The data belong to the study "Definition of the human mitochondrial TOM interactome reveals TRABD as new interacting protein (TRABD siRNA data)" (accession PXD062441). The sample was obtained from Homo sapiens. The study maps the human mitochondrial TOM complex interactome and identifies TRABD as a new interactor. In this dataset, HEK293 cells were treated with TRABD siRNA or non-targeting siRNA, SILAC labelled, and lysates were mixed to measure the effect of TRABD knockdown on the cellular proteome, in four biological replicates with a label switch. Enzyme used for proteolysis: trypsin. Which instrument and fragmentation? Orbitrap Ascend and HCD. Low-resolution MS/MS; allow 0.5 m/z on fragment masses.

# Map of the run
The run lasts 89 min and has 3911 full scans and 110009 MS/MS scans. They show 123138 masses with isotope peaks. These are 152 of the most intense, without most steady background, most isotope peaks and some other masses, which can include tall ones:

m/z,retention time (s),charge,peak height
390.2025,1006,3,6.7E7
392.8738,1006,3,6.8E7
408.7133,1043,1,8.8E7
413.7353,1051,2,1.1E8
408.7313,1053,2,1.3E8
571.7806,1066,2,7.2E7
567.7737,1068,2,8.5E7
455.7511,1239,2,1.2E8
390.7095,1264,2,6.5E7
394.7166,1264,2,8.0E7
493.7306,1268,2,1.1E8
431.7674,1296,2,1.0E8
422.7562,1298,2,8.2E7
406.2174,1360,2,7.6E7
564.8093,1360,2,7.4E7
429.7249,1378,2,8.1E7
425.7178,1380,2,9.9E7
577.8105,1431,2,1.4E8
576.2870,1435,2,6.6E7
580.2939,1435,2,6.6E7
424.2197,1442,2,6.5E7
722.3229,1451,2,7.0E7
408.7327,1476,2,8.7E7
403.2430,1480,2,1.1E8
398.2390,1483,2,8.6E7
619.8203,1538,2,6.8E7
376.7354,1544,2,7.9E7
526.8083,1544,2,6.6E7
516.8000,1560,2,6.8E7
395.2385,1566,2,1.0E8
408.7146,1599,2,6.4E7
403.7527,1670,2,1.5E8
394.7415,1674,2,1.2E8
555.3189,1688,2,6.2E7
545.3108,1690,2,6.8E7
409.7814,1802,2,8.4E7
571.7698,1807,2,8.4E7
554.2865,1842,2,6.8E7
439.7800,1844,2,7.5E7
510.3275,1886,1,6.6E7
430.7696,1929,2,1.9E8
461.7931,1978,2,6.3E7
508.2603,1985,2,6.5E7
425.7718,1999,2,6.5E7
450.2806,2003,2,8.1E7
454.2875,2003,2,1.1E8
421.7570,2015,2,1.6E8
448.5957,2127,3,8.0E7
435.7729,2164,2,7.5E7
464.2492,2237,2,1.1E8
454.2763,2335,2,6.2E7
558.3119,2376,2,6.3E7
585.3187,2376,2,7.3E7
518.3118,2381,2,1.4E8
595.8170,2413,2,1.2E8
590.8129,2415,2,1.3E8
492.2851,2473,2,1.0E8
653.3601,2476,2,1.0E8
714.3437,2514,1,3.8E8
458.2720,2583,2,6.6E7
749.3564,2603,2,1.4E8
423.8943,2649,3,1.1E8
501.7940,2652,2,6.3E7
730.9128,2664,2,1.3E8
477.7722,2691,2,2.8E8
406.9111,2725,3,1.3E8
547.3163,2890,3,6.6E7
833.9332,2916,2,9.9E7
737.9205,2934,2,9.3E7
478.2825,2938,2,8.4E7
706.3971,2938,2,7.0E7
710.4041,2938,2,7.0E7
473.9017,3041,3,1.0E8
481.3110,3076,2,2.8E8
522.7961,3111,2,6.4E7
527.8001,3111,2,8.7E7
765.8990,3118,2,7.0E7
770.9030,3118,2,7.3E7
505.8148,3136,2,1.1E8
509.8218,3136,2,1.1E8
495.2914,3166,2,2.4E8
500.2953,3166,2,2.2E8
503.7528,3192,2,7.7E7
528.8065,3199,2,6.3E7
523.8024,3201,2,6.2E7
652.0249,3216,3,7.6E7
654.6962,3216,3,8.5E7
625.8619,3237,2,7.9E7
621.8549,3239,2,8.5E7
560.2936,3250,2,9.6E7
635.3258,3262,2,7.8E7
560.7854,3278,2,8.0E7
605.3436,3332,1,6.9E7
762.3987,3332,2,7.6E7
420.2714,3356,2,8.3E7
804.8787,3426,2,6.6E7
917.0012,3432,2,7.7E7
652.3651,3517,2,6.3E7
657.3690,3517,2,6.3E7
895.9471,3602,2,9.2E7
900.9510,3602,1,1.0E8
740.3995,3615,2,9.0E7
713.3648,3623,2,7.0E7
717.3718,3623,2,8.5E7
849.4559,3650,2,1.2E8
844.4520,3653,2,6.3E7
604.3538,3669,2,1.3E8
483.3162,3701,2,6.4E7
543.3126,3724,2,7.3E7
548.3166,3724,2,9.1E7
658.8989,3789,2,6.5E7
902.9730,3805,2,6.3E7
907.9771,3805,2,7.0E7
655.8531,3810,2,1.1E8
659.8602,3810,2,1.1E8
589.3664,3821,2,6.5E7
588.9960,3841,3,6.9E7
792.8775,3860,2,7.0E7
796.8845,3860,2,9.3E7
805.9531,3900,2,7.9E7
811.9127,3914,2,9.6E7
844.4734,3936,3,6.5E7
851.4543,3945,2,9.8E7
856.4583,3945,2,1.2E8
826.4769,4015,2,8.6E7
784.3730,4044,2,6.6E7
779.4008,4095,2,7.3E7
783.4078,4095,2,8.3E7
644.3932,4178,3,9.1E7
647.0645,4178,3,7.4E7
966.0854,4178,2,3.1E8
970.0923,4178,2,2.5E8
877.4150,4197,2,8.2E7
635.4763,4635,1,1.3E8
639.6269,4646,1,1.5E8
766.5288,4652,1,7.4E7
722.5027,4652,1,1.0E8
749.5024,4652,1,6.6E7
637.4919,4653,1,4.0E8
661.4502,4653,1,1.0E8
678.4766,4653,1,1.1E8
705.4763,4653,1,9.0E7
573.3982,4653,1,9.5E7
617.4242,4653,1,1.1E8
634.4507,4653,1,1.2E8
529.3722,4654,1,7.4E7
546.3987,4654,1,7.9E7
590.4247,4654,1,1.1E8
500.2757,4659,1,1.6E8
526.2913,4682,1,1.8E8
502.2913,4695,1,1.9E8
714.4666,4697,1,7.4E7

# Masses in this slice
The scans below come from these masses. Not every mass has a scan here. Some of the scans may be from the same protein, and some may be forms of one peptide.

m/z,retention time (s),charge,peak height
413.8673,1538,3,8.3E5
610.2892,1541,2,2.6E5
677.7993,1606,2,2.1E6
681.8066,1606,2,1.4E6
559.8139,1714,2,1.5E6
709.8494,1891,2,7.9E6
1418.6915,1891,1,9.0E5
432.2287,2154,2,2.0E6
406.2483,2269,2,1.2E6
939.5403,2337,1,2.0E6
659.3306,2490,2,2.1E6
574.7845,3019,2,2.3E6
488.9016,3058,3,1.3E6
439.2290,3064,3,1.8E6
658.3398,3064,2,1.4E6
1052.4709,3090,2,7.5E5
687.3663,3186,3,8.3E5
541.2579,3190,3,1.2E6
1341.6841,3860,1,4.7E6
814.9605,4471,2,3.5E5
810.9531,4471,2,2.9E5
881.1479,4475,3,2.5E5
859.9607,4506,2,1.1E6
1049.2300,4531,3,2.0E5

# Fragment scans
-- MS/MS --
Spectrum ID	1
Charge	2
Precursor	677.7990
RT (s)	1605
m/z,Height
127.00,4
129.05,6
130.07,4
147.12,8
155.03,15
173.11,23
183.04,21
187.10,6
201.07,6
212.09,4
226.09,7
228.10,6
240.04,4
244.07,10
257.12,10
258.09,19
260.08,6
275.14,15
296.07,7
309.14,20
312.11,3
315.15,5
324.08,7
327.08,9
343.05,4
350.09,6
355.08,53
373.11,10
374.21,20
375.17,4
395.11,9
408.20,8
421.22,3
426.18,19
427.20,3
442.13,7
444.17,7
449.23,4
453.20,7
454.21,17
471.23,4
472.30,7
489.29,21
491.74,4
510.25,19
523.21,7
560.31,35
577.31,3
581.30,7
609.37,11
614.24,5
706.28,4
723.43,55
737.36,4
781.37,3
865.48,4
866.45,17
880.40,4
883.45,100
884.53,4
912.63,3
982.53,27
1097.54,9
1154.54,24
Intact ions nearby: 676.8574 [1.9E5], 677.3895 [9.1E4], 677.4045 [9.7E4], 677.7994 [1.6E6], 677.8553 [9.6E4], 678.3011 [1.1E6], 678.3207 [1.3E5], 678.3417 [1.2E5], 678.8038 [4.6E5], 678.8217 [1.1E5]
Top candidate: EAGDVC(cam)YADVQK, probability 99%
Protein: Serine/arginine-rich splicing factor 9 (SRSF9, Q13242)
Peak assignments:
129.05 → y1-H2O+
147.12 → y1+
173.11 → a2+
183.04 → b2-H2O+
201.07 → b2+
240.04 → b3-H2O+
257.12 → y2-H2O+
258.09 → b3+
275.14 → y2+
355.08 → b4-H2O+
373.11 → b4+
374.21 → y3+
375.17 → y3+ isotope
444.17 → a5+
454.21 → b5-H2O+
471.23 → y4-H2O+
489.29 → y4+
491.74 → y8++
560.31 → y5+
614.24 → b6-H2O+
706.28 → y6-NH3+
723.43 → y6+
865.48 → y7-H2O+
866.45 → b8+
883.45 → y7+
884.53 → y7+ isotope
982.53 → y8+
1097.54 → y9+
1154.54 → y10+

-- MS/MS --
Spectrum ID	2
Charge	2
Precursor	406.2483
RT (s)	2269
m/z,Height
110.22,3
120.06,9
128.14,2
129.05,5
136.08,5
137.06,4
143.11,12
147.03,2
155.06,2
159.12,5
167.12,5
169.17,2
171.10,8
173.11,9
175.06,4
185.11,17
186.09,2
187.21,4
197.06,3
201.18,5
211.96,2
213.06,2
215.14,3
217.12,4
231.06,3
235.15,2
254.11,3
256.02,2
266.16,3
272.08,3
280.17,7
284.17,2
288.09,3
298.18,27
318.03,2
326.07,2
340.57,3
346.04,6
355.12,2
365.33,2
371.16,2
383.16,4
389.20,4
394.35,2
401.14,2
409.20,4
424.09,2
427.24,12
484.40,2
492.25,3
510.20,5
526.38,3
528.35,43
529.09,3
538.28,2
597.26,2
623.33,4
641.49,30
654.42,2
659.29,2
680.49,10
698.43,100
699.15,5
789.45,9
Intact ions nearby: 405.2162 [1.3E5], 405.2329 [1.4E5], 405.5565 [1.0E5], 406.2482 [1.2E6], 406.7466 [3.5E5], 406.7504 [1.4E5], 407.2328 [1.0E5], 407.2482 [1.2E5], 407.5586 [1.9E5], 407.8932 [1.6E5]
Top candidate: LGLTEIR(+10), probability 99%
Protein: U4/U6 small nuclear ribonucleoprotein Prp31 (PRPF31, Q8WWY3)
Peak assignments:
143.11 → a2+
167.12 → y1-H2O+
171.10 → b2+
185.11 → y1+
266.16 → b3-H2O+
280.17 → y2-H2O+
284.17 → b3+
298.18 → y2+
409.20 → y3-H2O+
427.24 → y3+
528.35 → y4+
623.33 → y5-H2O+
641.49 → y5+
698.43 → y6+

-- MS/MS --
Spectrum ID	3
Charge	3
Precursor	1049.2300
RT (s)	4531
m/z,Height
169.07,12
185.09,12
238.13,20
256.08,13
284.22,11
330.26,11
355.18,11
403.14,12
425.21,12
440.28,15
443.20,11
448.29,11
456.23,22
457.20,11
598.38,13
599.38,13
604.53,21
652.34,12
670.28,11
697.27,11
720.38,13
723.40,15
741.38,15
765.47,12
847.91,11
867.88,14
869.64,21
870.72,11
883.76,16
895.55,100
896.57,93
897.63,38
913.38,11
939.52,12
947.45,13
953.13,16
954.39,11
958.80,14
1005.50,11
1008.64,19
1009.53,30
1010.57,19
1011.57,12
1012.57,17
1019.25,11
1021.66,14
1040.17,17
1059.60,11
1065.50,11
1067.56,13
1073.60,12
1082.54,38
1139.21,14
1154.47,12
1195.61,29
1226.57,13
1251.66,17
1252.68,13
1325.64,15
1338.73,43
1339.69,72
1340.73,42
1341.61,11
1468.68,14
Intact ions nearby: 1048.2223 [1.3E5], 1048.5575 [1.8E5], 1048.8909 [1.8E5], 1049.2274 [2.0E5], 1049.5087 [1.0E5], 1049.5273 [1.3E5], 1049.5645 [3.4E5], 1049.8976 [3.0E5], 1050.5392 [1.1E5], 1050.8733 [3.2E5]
Top candidate: LTLDLTVLLGVLQGQQQSLQQGAHSTGSSR(+10), probability 90%
Protein: Myb-binding protein 1A (MYBBP1A, Q9BQG0)
Peak assignments:
185.09 → y1+
425.21 → b4-H2O+
443.20 → b4+
604.53 → y6+
670.28 → y19+++
723.40 → y7-H2O+
741.38 → y7+
869.64 → b8+ or y9+
1021.66 → b10-H2O+
1082.54 → y21++
1139.21 → y22++ or b21++
1195.61 → y23++
1251.66 → b12+
1252.68 → b12+ isotope
1325.64 → y13+

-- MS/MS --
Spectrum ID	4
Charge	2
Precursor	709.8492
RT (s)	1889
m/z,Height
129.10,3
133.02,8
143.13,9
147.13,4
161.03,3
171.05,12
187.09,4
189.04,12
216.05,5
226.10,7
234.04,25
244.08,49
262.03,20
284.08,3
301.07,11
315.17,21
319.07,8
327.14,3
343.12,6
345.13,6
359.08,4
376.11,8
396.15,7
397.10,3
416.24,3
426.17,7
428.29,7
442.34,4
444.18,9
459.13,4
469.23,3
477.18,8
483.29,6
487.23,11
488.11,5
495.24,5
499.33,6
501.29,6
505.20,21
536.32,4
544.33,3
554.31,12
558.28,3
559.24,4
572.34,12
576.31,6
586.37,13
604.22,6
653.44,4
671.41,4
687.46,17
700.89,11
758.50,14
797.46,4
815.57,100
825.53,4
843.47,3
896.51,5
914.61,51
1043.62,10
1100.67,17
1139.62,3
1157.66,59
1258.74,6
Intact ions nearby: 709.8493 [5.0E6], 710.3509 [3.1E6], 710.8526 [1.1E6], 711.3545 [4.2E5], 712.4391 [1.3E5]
Top candidate: C(cam)TGGEVGATSALAPK, probability 99%
Protein: Large ribosomal subunit protein uL11 (RPL12, P30050)
Peak assignments:
129.10 → y1-H2O+
133.02 → a1+
147.13 → y1+
226.10 → y2-H2O+
234.04 → a2+
244.08 → b2-H2O+ or y2+
262.03 → b2+
301.07 → b3-H2O+
315.17 → y3+
319.07 → b3+
376.11 → b4+
428.29 → y4+
477.18 → a5+
487.23 → b5-H2O+
499.33 → y5+
505.20 → b5+
576.31 → a6+
586.37 → y6+
604.22 → b6+
687.46 → y7+
700.89 → parent-H2O++
758.50 → y8+
797.46 → y9-H2O+
815.57 → y9+
896.51 → y10-H2O+
914.61 → y10+
1043.62 → y11+
1100.67 → y12+
1139.62 → y13-H2O+
1157.66 → y13+
1258.74 → y14+

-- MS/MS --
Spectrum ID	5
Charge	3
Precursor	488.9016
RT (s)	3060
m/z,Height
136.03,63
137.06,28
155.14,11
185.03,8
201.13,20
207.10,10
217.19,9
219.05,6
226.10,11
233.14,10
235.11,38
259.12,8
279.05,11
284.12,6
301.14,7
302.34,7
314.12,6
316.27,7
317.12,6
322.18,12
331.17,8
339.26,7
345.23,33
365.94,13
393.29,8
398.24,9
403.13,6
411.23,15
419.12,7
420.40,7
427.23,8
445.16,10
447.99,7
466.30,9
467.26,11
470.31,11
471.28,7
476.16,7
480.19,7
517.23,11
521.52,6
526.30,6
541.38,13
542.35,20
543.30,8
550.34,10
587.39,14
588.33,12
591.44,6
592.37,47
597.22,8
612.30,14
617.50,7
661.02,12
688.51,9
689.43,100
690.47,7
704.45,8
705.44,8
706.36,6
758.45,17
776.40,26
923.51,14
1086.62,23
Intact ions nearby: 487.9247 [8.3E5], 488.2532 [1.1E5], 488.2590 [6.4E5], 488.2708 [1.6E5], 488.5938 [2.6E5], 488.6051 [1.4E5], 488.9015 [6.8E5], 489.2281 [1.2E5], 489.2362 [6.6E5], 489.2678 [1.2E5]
Top candidate: GSPHYFSPFR(+10)PY, probability 99%
Protein: Serine/arginine-rich splicing factor 9 (SRSF9, Q13242)
Peak assignments:
136.03 → Y immonium
279.05 → y2+
345.23 → b6++
427.23 → y3-H2O+
445.16 → y3+
470.31 → y11+++
542.35 → b5+
543.30 → b5+ isotope
592.37 → y4+
612.30 → y9++
661.02 → y10++
689.43 → y5+
690.47 → y5+ isotope
704.45 → y11++
758.45 → y6-H2O+ or b7-H2O+
776.40 → b7+ or y6+
923.51 → y7+
1086.62 → y8+

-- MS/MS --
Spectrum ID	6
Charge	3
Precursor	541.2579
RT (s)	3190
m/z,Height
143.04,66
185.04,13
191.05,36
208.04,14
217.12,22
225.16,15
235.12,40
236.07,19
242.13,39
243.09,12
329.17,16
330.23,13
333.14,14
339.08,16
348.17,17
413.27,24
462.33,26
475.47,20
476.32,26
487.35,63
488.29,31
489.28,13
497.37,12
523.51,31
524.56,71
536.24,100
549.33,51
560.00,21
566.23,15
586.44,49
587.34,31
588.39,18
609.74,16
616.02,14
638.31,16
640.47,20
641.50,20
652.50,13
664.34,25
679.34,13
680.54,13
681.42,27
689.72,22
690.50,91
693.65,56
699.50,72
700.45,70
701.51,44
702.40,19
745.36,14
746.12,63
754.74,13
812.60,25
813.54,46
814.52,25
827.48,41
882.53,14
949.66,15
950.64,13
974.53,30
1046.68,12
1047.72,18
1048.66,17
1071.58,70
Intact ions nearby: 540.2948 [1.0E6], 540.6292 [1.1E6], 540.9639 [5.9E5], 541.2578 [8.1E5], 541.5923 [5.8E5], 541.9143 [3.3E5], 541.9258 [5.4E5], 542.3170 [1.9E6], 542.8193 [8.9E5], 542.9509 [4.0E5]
Top candidate: SMQGFPFYDK(+8)PMR(+10), probability 99%
Protein: U1 small nuclear ribonucleoprotein A (SNRPA, P09012)
Peak assignments:
185.04 → y1+
191.05 → a2+
329.17 → b3-H2O+
413.27 → y3+
536.24 → y8++
549.33 → y4+
609.74 → y9++
638.31 → y10++
664.34 → y5+
827.48 → y6+
974.53 → y7+
1071.58 → y8+

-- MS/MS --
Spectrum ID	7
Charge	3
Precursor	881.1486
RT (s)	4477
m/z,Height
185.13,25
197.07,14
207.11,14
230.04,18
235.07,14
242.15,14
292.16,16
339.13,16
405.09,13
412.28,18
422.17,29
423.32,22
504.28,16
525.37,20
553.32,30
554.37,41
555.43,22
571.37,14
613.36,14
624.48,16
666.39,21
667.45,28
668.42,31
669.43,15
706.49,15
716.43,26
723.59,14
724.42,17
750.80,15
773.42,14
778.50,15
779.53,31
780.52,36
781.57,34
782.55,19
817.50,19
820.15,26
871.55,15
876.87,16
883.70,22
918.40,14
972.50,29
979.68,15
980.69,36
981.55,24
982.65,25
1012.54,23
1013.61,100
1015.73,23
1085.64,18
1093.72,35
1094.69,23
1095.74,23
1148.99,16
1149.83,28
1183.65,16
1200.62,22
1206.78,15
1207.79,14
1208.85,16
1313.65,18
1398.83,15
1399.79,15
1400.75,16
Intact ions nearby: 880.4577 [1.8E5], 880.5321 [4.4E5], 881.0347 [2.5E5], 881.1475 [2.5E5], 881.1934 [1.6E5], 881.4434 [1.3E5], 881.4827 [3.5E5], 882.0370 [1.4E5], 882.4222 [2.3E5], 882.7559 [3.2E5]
Top candidate: QLAVLVAFSSVTNQGLPVTPTFWR(+10), probability 70%
Protein: Myb-binding protein 1A (MYBBP1A, Q9BQG0), if the peptide is right
Peak assignments:
185.13 → y1+
242.15 → b2+
412.28 → b4+
525.37 → b5+
624.48 → b6+
667.45 → a7+
716.43 → y5+
817.50 → y6+
1012.54 → b20++
1013.61 → y8+
1183.65 → y10+
1200.62 → y22++

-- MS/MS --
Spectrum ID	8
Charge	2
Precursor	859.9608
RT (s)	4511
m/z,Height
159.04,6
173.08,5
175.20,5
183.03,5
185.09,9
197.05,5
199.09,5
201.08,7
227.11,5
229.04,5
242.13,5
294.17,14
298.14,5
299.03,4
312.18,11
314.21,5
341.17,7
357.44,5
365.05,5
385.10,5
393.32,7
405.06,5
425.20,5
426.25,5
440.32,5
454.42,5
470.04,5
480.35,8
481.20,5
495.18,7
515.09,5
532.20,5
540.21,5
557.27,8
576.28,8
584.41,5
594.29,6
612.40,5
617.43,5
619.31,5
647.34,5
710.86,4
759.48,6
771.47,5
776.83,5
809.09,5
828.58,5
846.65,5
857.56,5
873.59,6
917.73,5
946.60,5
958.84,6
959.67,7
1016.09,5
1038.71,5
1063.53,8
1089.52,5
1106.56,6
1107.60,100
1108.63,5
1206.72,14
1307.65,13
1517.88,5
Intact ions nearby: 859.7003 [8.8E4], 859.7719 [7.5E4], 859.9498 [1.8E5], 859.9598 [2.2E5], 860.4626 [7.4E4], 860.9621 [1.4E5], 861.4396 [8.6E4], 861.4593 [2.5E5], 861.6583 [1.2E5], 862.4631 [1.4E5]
Top candidate: NSPLTVPMFLSLFSR(+10), probability 99%
Protein: Myb-binding protein 1A (MYBBP1A, Q9BQG0)
Peak assignments:
185.09 → y1+ or b2-NH3+
440.32 → y7++
495.18 → b5-H2O+
532.20 → y4+
584.41 → a6+
594.29 → b6-H2O+
612.40 → b6+
619.31 → y5+
710.86 → y12++
759.48 → y13++
1089.52 → y9-H2O+
1107.60 → y9+
1108.63 → y9+ isotope
1206.72 → y10+
1307.65 → y11+

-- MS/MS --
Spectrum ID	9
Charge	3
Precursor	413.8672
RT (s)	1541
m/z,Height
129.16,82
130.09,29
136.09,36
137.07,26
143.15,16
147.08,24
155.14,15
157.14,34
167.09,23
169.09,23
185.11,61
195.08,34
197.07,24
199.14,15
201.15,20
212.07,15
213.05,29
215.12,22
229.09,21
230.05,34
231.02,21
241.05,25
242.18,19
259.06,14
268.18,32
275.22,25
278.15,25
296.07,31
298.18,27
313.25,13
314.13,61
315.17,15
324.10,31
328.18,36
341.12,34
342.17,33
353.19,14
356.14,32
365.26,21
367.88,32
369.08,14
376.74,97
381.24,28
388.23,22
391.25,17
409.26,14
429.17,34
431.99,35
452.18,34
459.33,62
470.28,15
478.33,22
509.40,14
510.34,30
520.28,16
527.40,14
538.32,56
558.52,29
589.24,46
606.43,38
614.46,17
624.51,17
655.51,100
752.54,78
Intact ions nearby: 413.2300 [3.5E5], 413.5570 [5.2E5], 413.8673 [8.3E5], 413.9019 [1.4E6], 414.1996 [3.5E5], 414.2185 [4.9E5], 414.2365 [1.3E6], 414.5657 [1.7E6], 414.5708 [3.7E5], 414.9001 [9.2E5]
Top candidate: ER(+10)LELC(cam)DER(+10), probability 99%
Protein: Cytochrome b-c1 complex subunit 6, mitochondrial (UQCRH, P07919)
Peak assignments:
167.09 → y1-H2O+
185.11 → y1+
215.12 → y3++
268.18 → a2+
278.15 → b2-H2O+
296.07 → b2+
314.13 → y2+
381.24 → a3+
391.25 → b3-H2O+
409.26 → b3+
429.17 → y3+
520.28 → b4-H2O+
538.32 → b4+
589.24 → y4+

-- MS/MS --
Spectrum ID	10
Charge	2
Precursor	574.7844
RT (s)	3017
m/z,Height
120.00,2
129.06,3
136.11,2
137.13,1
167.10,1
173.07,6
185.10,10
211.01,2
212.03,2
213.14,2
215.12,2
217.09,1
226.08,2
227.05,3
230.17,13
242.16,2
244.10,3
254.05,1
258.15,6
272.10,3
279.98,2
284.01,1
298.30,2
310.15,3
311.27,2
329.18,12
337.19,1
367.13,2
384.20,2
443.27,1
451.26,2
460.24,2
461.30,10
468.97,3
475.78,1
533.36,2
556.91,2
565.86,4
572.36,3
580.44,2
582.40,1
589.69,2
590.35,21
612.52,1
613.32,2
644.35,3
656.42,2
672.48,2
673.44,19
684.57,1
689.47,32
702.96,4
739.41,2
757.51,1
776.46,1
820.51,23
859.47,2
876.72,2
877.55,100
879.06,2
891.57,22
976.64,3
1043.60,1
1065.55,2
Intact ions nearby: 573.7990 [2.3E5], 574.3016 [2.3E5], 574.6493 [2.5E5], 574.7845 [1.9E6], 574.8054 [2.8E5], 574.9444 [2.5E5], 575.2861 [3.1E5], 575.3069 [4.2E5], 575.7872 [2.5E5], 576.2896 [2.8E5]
Top candidate: DGVGMVEYLR(+10), probability 99%
Protein: Serine/arginine-rich splicing factor 9 (SRSF9, Q13242)
Peak assignments:
173.07 → b2+
185.10 → y1+
244.10 → a3+
272.10 → b3+
298.30 → y2+
329.18 → b4+
461.30 → y3+
565.86 → parent-H2O++
572.36 → y4-H2O+
590.35 → y4+
689.47 → y5+
820.51 → y6+
859.47 → y7-H2O+
877.55 → y7+
976.64 → y8+

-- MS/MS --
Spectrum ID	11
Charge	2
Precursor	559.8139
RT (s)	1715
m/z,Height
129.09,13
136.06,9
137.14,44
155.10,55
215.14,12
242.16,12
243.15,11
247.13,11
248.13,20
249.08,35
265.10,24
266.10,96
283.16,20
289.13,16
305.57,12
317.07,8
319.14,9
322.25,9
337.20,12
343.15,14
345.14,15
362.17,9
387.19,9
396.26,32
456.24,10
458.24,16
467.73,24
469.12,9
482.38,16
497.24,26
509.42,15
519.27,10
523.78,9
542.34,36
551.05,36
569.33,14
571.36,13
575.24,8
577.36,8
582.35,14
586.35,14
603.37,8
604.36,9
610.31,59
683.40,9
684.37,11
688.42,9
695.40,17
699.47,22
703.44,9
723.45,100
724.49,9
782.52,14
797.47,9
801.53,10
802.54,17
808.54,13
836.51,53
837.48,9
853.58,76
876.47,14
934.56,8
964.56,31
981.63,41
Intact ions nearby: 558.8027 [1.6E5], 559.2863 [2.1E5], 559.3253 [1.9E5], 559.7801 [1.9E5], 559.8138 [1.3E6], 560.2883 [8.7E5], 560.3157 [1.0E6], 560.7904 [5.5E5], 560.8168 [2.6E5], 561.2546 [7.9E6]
Top candidate: HQAC(cam)LLLQK(+8), probability 99%
Protein: Myb-binding protein 1A (MYBBP1A, Q9BQG0)
Peak assignments:
137.14 → y1-H2O+
155.10 → y1+
248.13 → b2-H2O+
249.08 → b2-NH3+ or b4++
266.10 → b2+
283.16 → y2+
319.14 → b3-H2O+
337.20 → b3+
396.26 → y3+
497.24 → b4+
509.42 → y4+
551.05 → parent-H2O++
582.35 → a5+
610.31 → b5+
695.40 → a6+
723.45 → b6+
724.49 → b6+ isotope
782.52 → y6+
808.54 → a7+
836.51 → b7+
837.48 → b7+ isotope
853.58 → y7+
964.56 → b8+
981.63 → y8+

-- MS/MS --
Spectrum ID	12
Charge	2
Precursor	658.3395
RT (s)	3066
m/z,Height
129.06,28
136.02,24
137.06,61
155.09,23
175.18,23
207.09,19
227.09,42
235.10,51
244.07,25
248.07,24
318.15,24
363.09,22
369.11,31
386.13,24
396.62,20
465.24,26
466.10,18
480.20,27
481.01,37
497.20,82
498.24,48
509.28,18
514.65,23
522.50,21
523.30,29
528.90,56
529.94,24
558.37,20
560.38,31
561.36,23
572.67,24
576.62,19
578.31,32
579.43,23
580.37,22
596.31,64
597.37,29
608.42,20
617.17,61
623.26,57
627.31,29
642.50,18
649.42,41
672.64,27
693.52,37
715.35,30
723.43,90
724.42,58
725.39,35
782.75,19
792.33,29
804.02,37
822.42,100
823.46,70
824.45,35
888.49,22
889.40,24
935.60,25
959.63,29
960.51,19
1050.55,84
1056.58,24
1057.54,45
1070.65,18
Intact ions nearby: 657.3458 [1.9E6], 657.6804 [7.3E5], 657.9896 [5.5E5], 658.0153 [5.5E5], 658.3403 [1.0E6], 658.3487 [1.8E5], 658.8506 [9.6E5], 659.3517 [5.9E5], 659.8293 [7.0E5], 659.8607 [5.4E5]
Top candidate: EK(+8)DLEDLFYK(+8), probability 99%
Protein: Serine/arginine-rich splicing factor 9 (SRSF9, Q13242)
Peak assignments:
136.02 → Y immonium
137.06 → y1-H2O+
155.09 → y1+
248.07 → b2-H2O+
318.15 → y2+
465.24 → y3+
560.38 → y4-H2O+
578.31 → y4+
623.26 → b5+
649.42 → parent-H2O++
693.52 → y5+
822.42 → y6+
935.60 → y7+
1050.55 → y8+

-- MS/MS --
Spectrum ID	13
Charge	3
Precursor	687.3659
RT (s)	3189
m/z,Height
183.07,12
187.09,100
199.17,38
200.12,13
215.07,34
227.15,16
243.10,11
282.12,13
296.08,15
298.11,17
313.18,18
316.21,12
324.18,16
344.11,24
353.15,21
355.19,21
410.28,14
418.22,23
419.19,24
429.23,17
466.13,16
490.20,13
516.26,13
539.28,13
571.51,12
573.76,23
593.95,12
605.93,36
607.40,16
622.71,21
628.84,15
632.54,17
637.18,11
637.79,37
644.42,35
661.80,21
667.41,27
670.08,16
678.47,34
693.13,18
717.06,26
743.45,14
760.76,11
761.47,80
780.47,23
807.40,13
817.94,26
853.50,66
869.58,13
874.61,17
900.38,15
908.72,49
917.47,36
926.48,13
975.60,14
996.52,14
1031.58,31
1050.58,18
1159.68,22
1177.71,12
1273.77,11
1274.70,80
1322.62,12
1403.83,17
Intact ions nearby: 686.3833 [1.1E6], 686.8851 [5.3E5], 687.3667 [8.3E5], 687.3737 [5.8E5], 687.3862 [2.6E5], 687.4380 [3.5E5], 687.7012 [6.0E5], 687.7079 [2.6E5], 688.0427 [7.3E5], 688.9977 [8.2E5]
Top candidate: LLQALAQYQNHLQEQPR(+10), probability 99%
Protein: Myb-binding protein 1A (MYBBP1A, Q9BQG0)
Peak assignments:
199.17 → a2+
227.15 → b2+
282.12 → y2+
355.19 → b3+
410.28 → y3+
516.26 → y8++
539.28 → y4+
571.51 → y9-H2O++
661.80 → y10++
667.41 → y5+
717.06 → y11-H2O++
761.47 → y12++ or b13++
780.47 → y6+
817.94 → y13++
853.50 → y14++
908.72 → y15-H2O++
917.47 → y7+ or y15++
1031.58 → y8+
1159.68 → y9+
1322.62 → y10+

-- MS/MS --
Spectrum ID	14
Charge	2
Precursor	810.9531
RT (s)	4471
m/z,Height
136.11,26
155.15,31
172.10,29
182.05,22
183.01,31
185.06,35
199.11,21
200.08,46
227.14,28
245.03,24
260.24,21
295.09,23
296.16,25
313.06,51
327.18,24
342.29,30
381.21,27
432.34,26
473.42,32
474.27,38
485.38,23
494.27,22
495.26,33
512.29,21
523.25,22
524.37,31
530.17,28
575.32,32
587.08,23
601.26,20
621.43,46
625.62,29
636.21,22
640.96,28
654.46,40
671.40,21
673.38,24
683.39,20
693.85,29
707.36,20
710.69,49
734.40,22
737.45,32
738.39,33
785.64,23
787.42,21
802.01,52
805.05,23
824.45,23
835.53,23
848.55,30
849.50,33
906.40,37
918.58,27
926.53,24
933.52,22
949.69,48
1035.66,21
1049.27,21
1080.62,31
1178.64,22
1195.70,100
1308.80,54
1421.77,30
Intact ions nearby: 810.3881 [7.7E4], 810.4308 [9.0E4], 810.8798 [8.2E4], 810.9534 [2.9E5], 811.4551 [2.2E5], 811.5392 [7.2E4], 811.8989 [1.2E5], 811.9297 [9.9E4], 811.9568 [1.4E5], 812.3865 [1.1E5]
Top candidate: QALIDMNTLFTLLK, probability 99%
Protein: Iron-sulfur clusters transporter ABCB7, mitochondrial (ABCB7, O75027)
Peak assignments:
172.10 → a2+
182.05 → b2-H2O+
183.01 → b2-NH3+
200.08 → b2+
260.24 → y2+
295.09 → b3-H2O+
296.16 → b3-NH3+
313.06 → b3+
474.27 → y4+
523.25 → b5-H2O+
524.37 → b5-NH3+
621.43 → y5+
734.40 → y6+
802.01 → parent-H2O++
835.53 → y7+
949.69 → y8+
1080.62 → y9+
1178.64 → y10-NH3+
1195.70 → y10+
1308.80 → y11+
1421.77 → y12+

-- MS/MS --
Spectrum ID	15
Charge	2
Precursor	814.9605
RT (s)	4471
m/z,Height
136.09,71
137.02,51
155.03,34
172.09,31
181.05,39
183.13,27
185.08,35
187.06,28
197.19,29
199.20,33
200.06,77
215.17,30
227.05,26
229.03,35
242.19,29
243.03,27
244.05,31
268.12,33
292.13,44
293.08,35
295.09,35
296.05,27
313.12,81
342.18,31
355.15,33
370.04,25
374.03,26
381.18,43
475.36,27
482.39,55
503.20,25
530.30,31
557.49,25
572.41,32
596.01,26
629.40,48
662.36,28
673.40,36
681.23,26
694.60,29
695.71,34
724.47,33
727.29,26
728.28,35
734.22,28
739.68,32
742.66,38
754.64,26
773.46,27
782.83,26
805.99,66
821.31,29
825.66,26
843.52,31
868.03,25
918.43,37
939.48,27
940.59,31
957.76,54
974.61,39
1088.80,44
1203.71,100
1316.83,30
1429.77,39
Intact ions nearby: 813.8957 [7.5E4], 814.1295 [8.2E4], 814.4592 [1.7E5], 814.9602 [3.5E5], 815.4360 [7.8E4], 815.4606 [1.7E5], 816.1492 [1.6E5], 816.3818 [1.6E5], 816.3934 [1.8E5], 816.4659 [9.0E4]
Relative to scan 14, this peptide measures about 8.01 Da heavier. Recurring here: scan 14's b2+ and b3+. Shifted by that mass: that scan's y2+ to 268.12, y4+ to 482.39, y5+ to 629.40, y6+ to 742.66, y7+ to 843.52.
Top candidate: QALIDMNTLFTLLK(+8), probability 99%
Protein: Iron-sulfur clusters transporter ABCB7, mitochondrial (ABCB7, O75027)
Peak assignments:
155.03 → y1+
172.09 → a2+
183.13 → b2-NH3+
200.06 → b2+
268.12 → y2+
295.09 → b3-H2O+
313.12 → b3+
381.18 → y3+
482.39 → y4+
629.40 → y5+
742.66 → y6+
805.99 → parent-H2O++
825.66 → y7-H2O+
843.52 → y7+
939.48 → y8-H2O+
957.76 → y8+
1088.80 → y9+
1203.71 → y10+
1316.83 → y11+
1429.77 → y12+

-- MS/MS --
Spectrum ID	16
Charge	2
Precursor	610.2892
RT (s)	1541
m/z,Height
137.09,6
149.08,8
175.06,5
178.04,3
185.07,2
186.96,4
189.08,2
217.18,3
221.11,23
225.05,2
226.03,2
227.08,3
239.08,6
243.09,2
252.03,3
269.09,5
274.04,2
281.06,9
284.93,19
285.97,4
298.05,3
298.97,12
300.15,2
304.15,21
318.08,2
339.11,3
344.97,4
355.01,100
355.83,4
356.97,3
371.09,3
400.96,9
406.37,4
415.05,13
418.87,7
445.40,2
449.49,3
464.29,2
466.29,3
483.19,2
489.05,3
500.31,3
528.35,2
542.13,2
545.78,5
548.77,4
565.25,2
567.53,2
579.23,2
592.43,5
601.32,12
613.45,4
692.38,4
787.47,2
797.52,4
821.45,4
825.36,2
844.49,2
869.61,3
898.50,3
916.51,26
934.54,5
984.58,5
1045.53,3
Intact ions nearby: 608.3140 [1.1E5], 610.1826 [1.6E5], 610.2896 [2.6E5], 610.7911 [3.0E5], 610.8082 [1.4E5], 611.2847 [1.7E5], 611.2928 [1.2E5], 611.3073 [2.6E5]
Top candidate: ERLELC(cam)DER, probability 99%
Protein: Cytochrome b-c1 complex subunit 6, mitochondrial (UQCRH, P07919)
Peak assignments:
175.06 → y1+
269.09 → b2-NH3+
281.06 → y4-H2O++
304.15 → y2+
400.96 → y3-H2O+ or b6++
528.35 → b4+
579.23 → y4+
601.32 → parent-H2O++
692.38 → y5+
821.45 → y6+
898.50 → b7-H2O+
916.51 → b7+
934.54 → y7+
1045.53 → b8+

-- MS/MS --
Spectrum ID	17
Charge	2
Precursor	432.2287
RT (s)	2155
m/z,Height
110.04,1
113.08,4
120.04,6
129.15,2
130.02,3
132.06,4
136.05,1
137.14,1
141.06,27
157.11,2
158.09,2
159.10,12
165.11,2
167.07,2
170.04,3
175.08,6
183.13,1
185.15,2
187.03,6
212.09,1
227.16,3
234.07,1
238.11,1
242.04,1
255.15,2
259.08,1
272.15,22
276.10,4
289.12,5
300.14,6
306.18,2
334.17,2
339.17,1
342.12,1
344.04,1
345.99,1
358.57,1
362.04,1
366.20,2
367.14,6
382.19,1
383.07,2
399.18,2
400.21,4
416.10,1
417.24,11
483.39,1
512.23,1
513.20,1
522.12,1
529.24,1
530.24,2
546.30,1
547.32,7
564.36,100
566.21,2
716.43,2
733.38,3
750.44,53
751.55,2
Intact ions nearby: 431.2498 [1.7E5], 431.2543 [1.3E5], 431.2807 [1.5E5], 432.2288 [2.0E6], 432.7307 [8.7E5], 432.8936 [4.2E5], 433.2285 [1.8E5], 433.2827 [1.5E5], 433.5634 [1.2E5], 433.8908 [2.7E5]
Top candidate: ESVFQPR with an M+1 precursor, probability 85%
Peak assignments:
120.04 → F immonium
158.09 → y1-NH3+
175.08 → y1+
255.15 → y2-NH3+
272.15 → y2+
367.14 → y6++
400.21 → y3+
530.24 → y4-NH3+
547.32 → y4+
733.38 → y6+

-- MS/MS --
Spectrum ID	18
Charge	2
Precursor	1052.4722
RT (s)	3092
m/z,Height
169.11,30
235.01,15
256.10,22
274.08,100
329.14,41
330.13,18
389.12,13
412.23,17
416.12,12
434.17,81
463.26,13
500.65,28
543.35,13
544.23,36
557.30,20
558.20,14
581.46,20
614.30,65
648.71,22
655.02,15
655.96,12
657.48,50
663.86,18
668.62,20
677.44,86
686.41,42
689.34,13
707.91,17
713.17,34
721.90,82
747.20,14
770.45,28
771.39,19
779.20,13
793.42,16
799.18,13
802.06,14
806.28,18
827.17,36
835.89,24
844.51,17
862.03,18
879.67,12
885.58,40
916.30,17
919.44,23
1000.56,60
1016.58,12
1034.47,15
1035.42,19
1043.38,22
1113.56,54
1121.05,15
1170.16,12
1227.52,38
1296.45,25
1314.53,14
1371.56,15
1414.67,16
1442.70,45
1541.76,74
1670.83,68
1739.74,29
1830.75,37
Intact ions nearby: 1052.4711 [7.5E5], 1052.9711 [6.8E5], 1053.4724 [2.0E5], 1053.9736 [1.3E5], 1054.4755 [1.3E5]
Top candidate: (cam)-HPHDIIDDINSGAVEC(cam)PAS, probability 55%; or HPH(cam)DIIDDINSGAVEC(cam)PAS, probability 15%
The fragments leave the site open.
Protein: Large ribosomal subunit protein uL11 (RPL12, P30050), if the peptide is right
Peak assignments for the first candidate:
256.10 → y3-H2O+
274.08 → y3+
412.23 → b3-NH3+
416.12 → y4-H2O+
434.17 → y4+
544.23 → b4+
557.30 → b9++
614.30 → b10++
657.48 → b5+
686.41 → b12++
721.90 → b13++
770.45 → b6+
835.89 → b15++
885.58 → b7+
1000.56 → b8+
1043.38 → parent-H2O++
1113.56 → b9+
1227.52 → b10+
1314.53 → b11+
1371.56 → b12+
1414.67 → a13+
1442.70 → b13+
1541.76 → b14+
1670.83 → b15+
1830.75 → b16+

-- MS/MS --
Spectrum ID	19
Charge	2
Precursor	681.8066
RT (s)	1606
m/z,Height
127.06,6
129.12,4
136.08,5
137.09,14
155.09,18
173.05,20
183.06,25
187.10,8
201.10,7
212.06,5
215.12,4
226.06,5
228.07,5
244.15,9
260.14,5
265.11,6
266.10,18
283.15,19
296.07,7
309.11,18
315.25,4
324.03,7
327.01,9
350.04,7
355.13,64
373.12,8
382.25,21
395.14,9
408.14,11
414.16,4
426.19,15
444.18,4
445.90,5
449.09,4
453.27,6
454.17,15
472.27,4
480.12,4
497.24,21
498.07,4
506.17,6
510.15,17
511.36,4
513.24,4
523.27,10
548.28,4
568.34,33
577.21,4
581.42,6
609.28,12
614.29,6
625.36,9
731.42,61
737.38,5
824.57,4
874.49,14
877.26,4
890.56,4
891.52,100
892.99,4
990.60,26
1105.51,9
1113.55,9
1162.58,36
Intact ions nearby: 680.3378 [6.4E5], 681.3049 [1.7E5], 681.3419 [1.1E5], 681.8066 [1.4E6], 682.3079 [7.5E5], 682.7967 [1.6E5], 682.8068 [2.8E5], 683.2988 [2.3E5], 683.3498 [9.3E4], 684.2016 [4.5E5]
Against scan 1, the neutral mass is about 8.02 Da heavier. The peaks in common include that scan's b2+ and b4+. Shifted by that mass: scan 1's y1+ to 155.09, y2+ to 283.15, y3+ to 382.25, y4+ to 497.24, y5+ to 568.34.
Top candidate: EAGDVC(cam)YADVQK(+8), probability 99%
Protein: Serine/arginine-rich splicing factor 9 (SRSF9, Q13242)
Peak assignments:
136.08 → Y immonium
137.09 → y1-H2O+
155.09 → y1+
173.05 → a2+
183.06 → b2-H2O+
201.10 → b2+
265.11 → y2-H2O+
266.10 → y2-NH3+
283.15 → y2+
355.13 → b4-H2O+
373.12 → b4+
382.25 → y3+
444.18 → a5+
454.17 → b5-H2O+
472.27 → b5+
497.24 → y4+
498.07 → y4+ isotope
568.34 → y5+
614.29 → b6-H2O+
731.42 → y6+
874.49 → y7-NH3+
891.52 → y7+
990.60 → y8+
1105.51 → y9+
1162.58 → y10+

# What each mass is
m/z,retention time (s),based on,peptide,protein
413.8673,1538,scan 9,ER(+10)LELC(cam)DER(+10),UQCRH
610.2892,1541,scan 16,ERLELC(cam)DER,UQCRH
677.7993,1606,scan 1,EAGDVC(cam)YADVQK,SRSF9
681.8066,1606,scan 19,EAGDVC(cam)YADVQK(+8),SRSF9
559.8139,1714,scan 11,HQAC(cam)LLLQK(+8),MYBBP1A
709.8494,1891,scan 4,C(cam)TGGEVGATSALAPK,RPL12
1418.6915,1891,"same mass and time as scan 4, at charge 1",C(cam)TGGEVGATSALAPK,RPL12
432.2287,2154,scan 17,ESVFQPR with an M+1 precursor,-
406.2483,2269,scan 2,LGLTEIR(+10),PRPF31
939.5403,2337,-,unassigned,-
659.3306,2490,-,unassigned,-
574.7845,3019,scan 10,DGVGMVEYLR(+10),SRSF9
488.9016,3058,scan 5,GSPHYFSPFR(+10)PY,SRSF9
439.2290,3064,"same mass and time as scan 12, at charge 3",EK(+8)DLEDLFYK(+8),SRSF9
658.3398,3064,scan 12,EK(+8)DLEDLFYK(+8),SRSF9
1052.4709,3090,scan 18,(cam)-HPHDIIDDINSGAVEC(cam)PAS (uncertain),"RPL12, if the peptide is right"
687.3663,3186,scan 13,LLQALAQYQNHLQEQPR(+10),MYBBP1A
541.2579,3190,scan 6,SMQGFPFYDK(+8)PMR(+10),SNRPA
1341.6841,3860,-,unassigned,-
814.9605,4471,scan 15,QALIDMNTLFTLLK(+8),ABCB7
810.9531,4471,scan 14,QALIDMNTLFTLLK,ABCB7
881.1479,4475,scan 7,QLAVLVAFSSVTNQGLPVTPTFWR(+10) (uncertain),"MYBBP1A, if the peptide is right"
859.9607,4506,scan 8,NSPLTVPMFLSLFSR(+10),MYBBP1A
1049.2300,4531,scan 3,LTLDLTVLLGVLQGQQQSLQQGAHSTGSSR(+10),MYBBP1A

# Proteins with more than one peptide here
- Scans 1, 5, 10, 12 and 19: 4 peptides of Serine/arginine-rich splicing factor 9 (SRSF9, Q13242). These scans cover residues 27-36, 133-154 and 210-221 of its 221 residues.
- Scans 3, 8, 11 and 13: 4 peptides of Myb-binding protein 1A (MYBBP1A, Q9BQG0). These scans cover residues 162-178, 990-1004, 1028-1036 and 1101-1130 of its 1328 residues. Scan 7 may belong here too.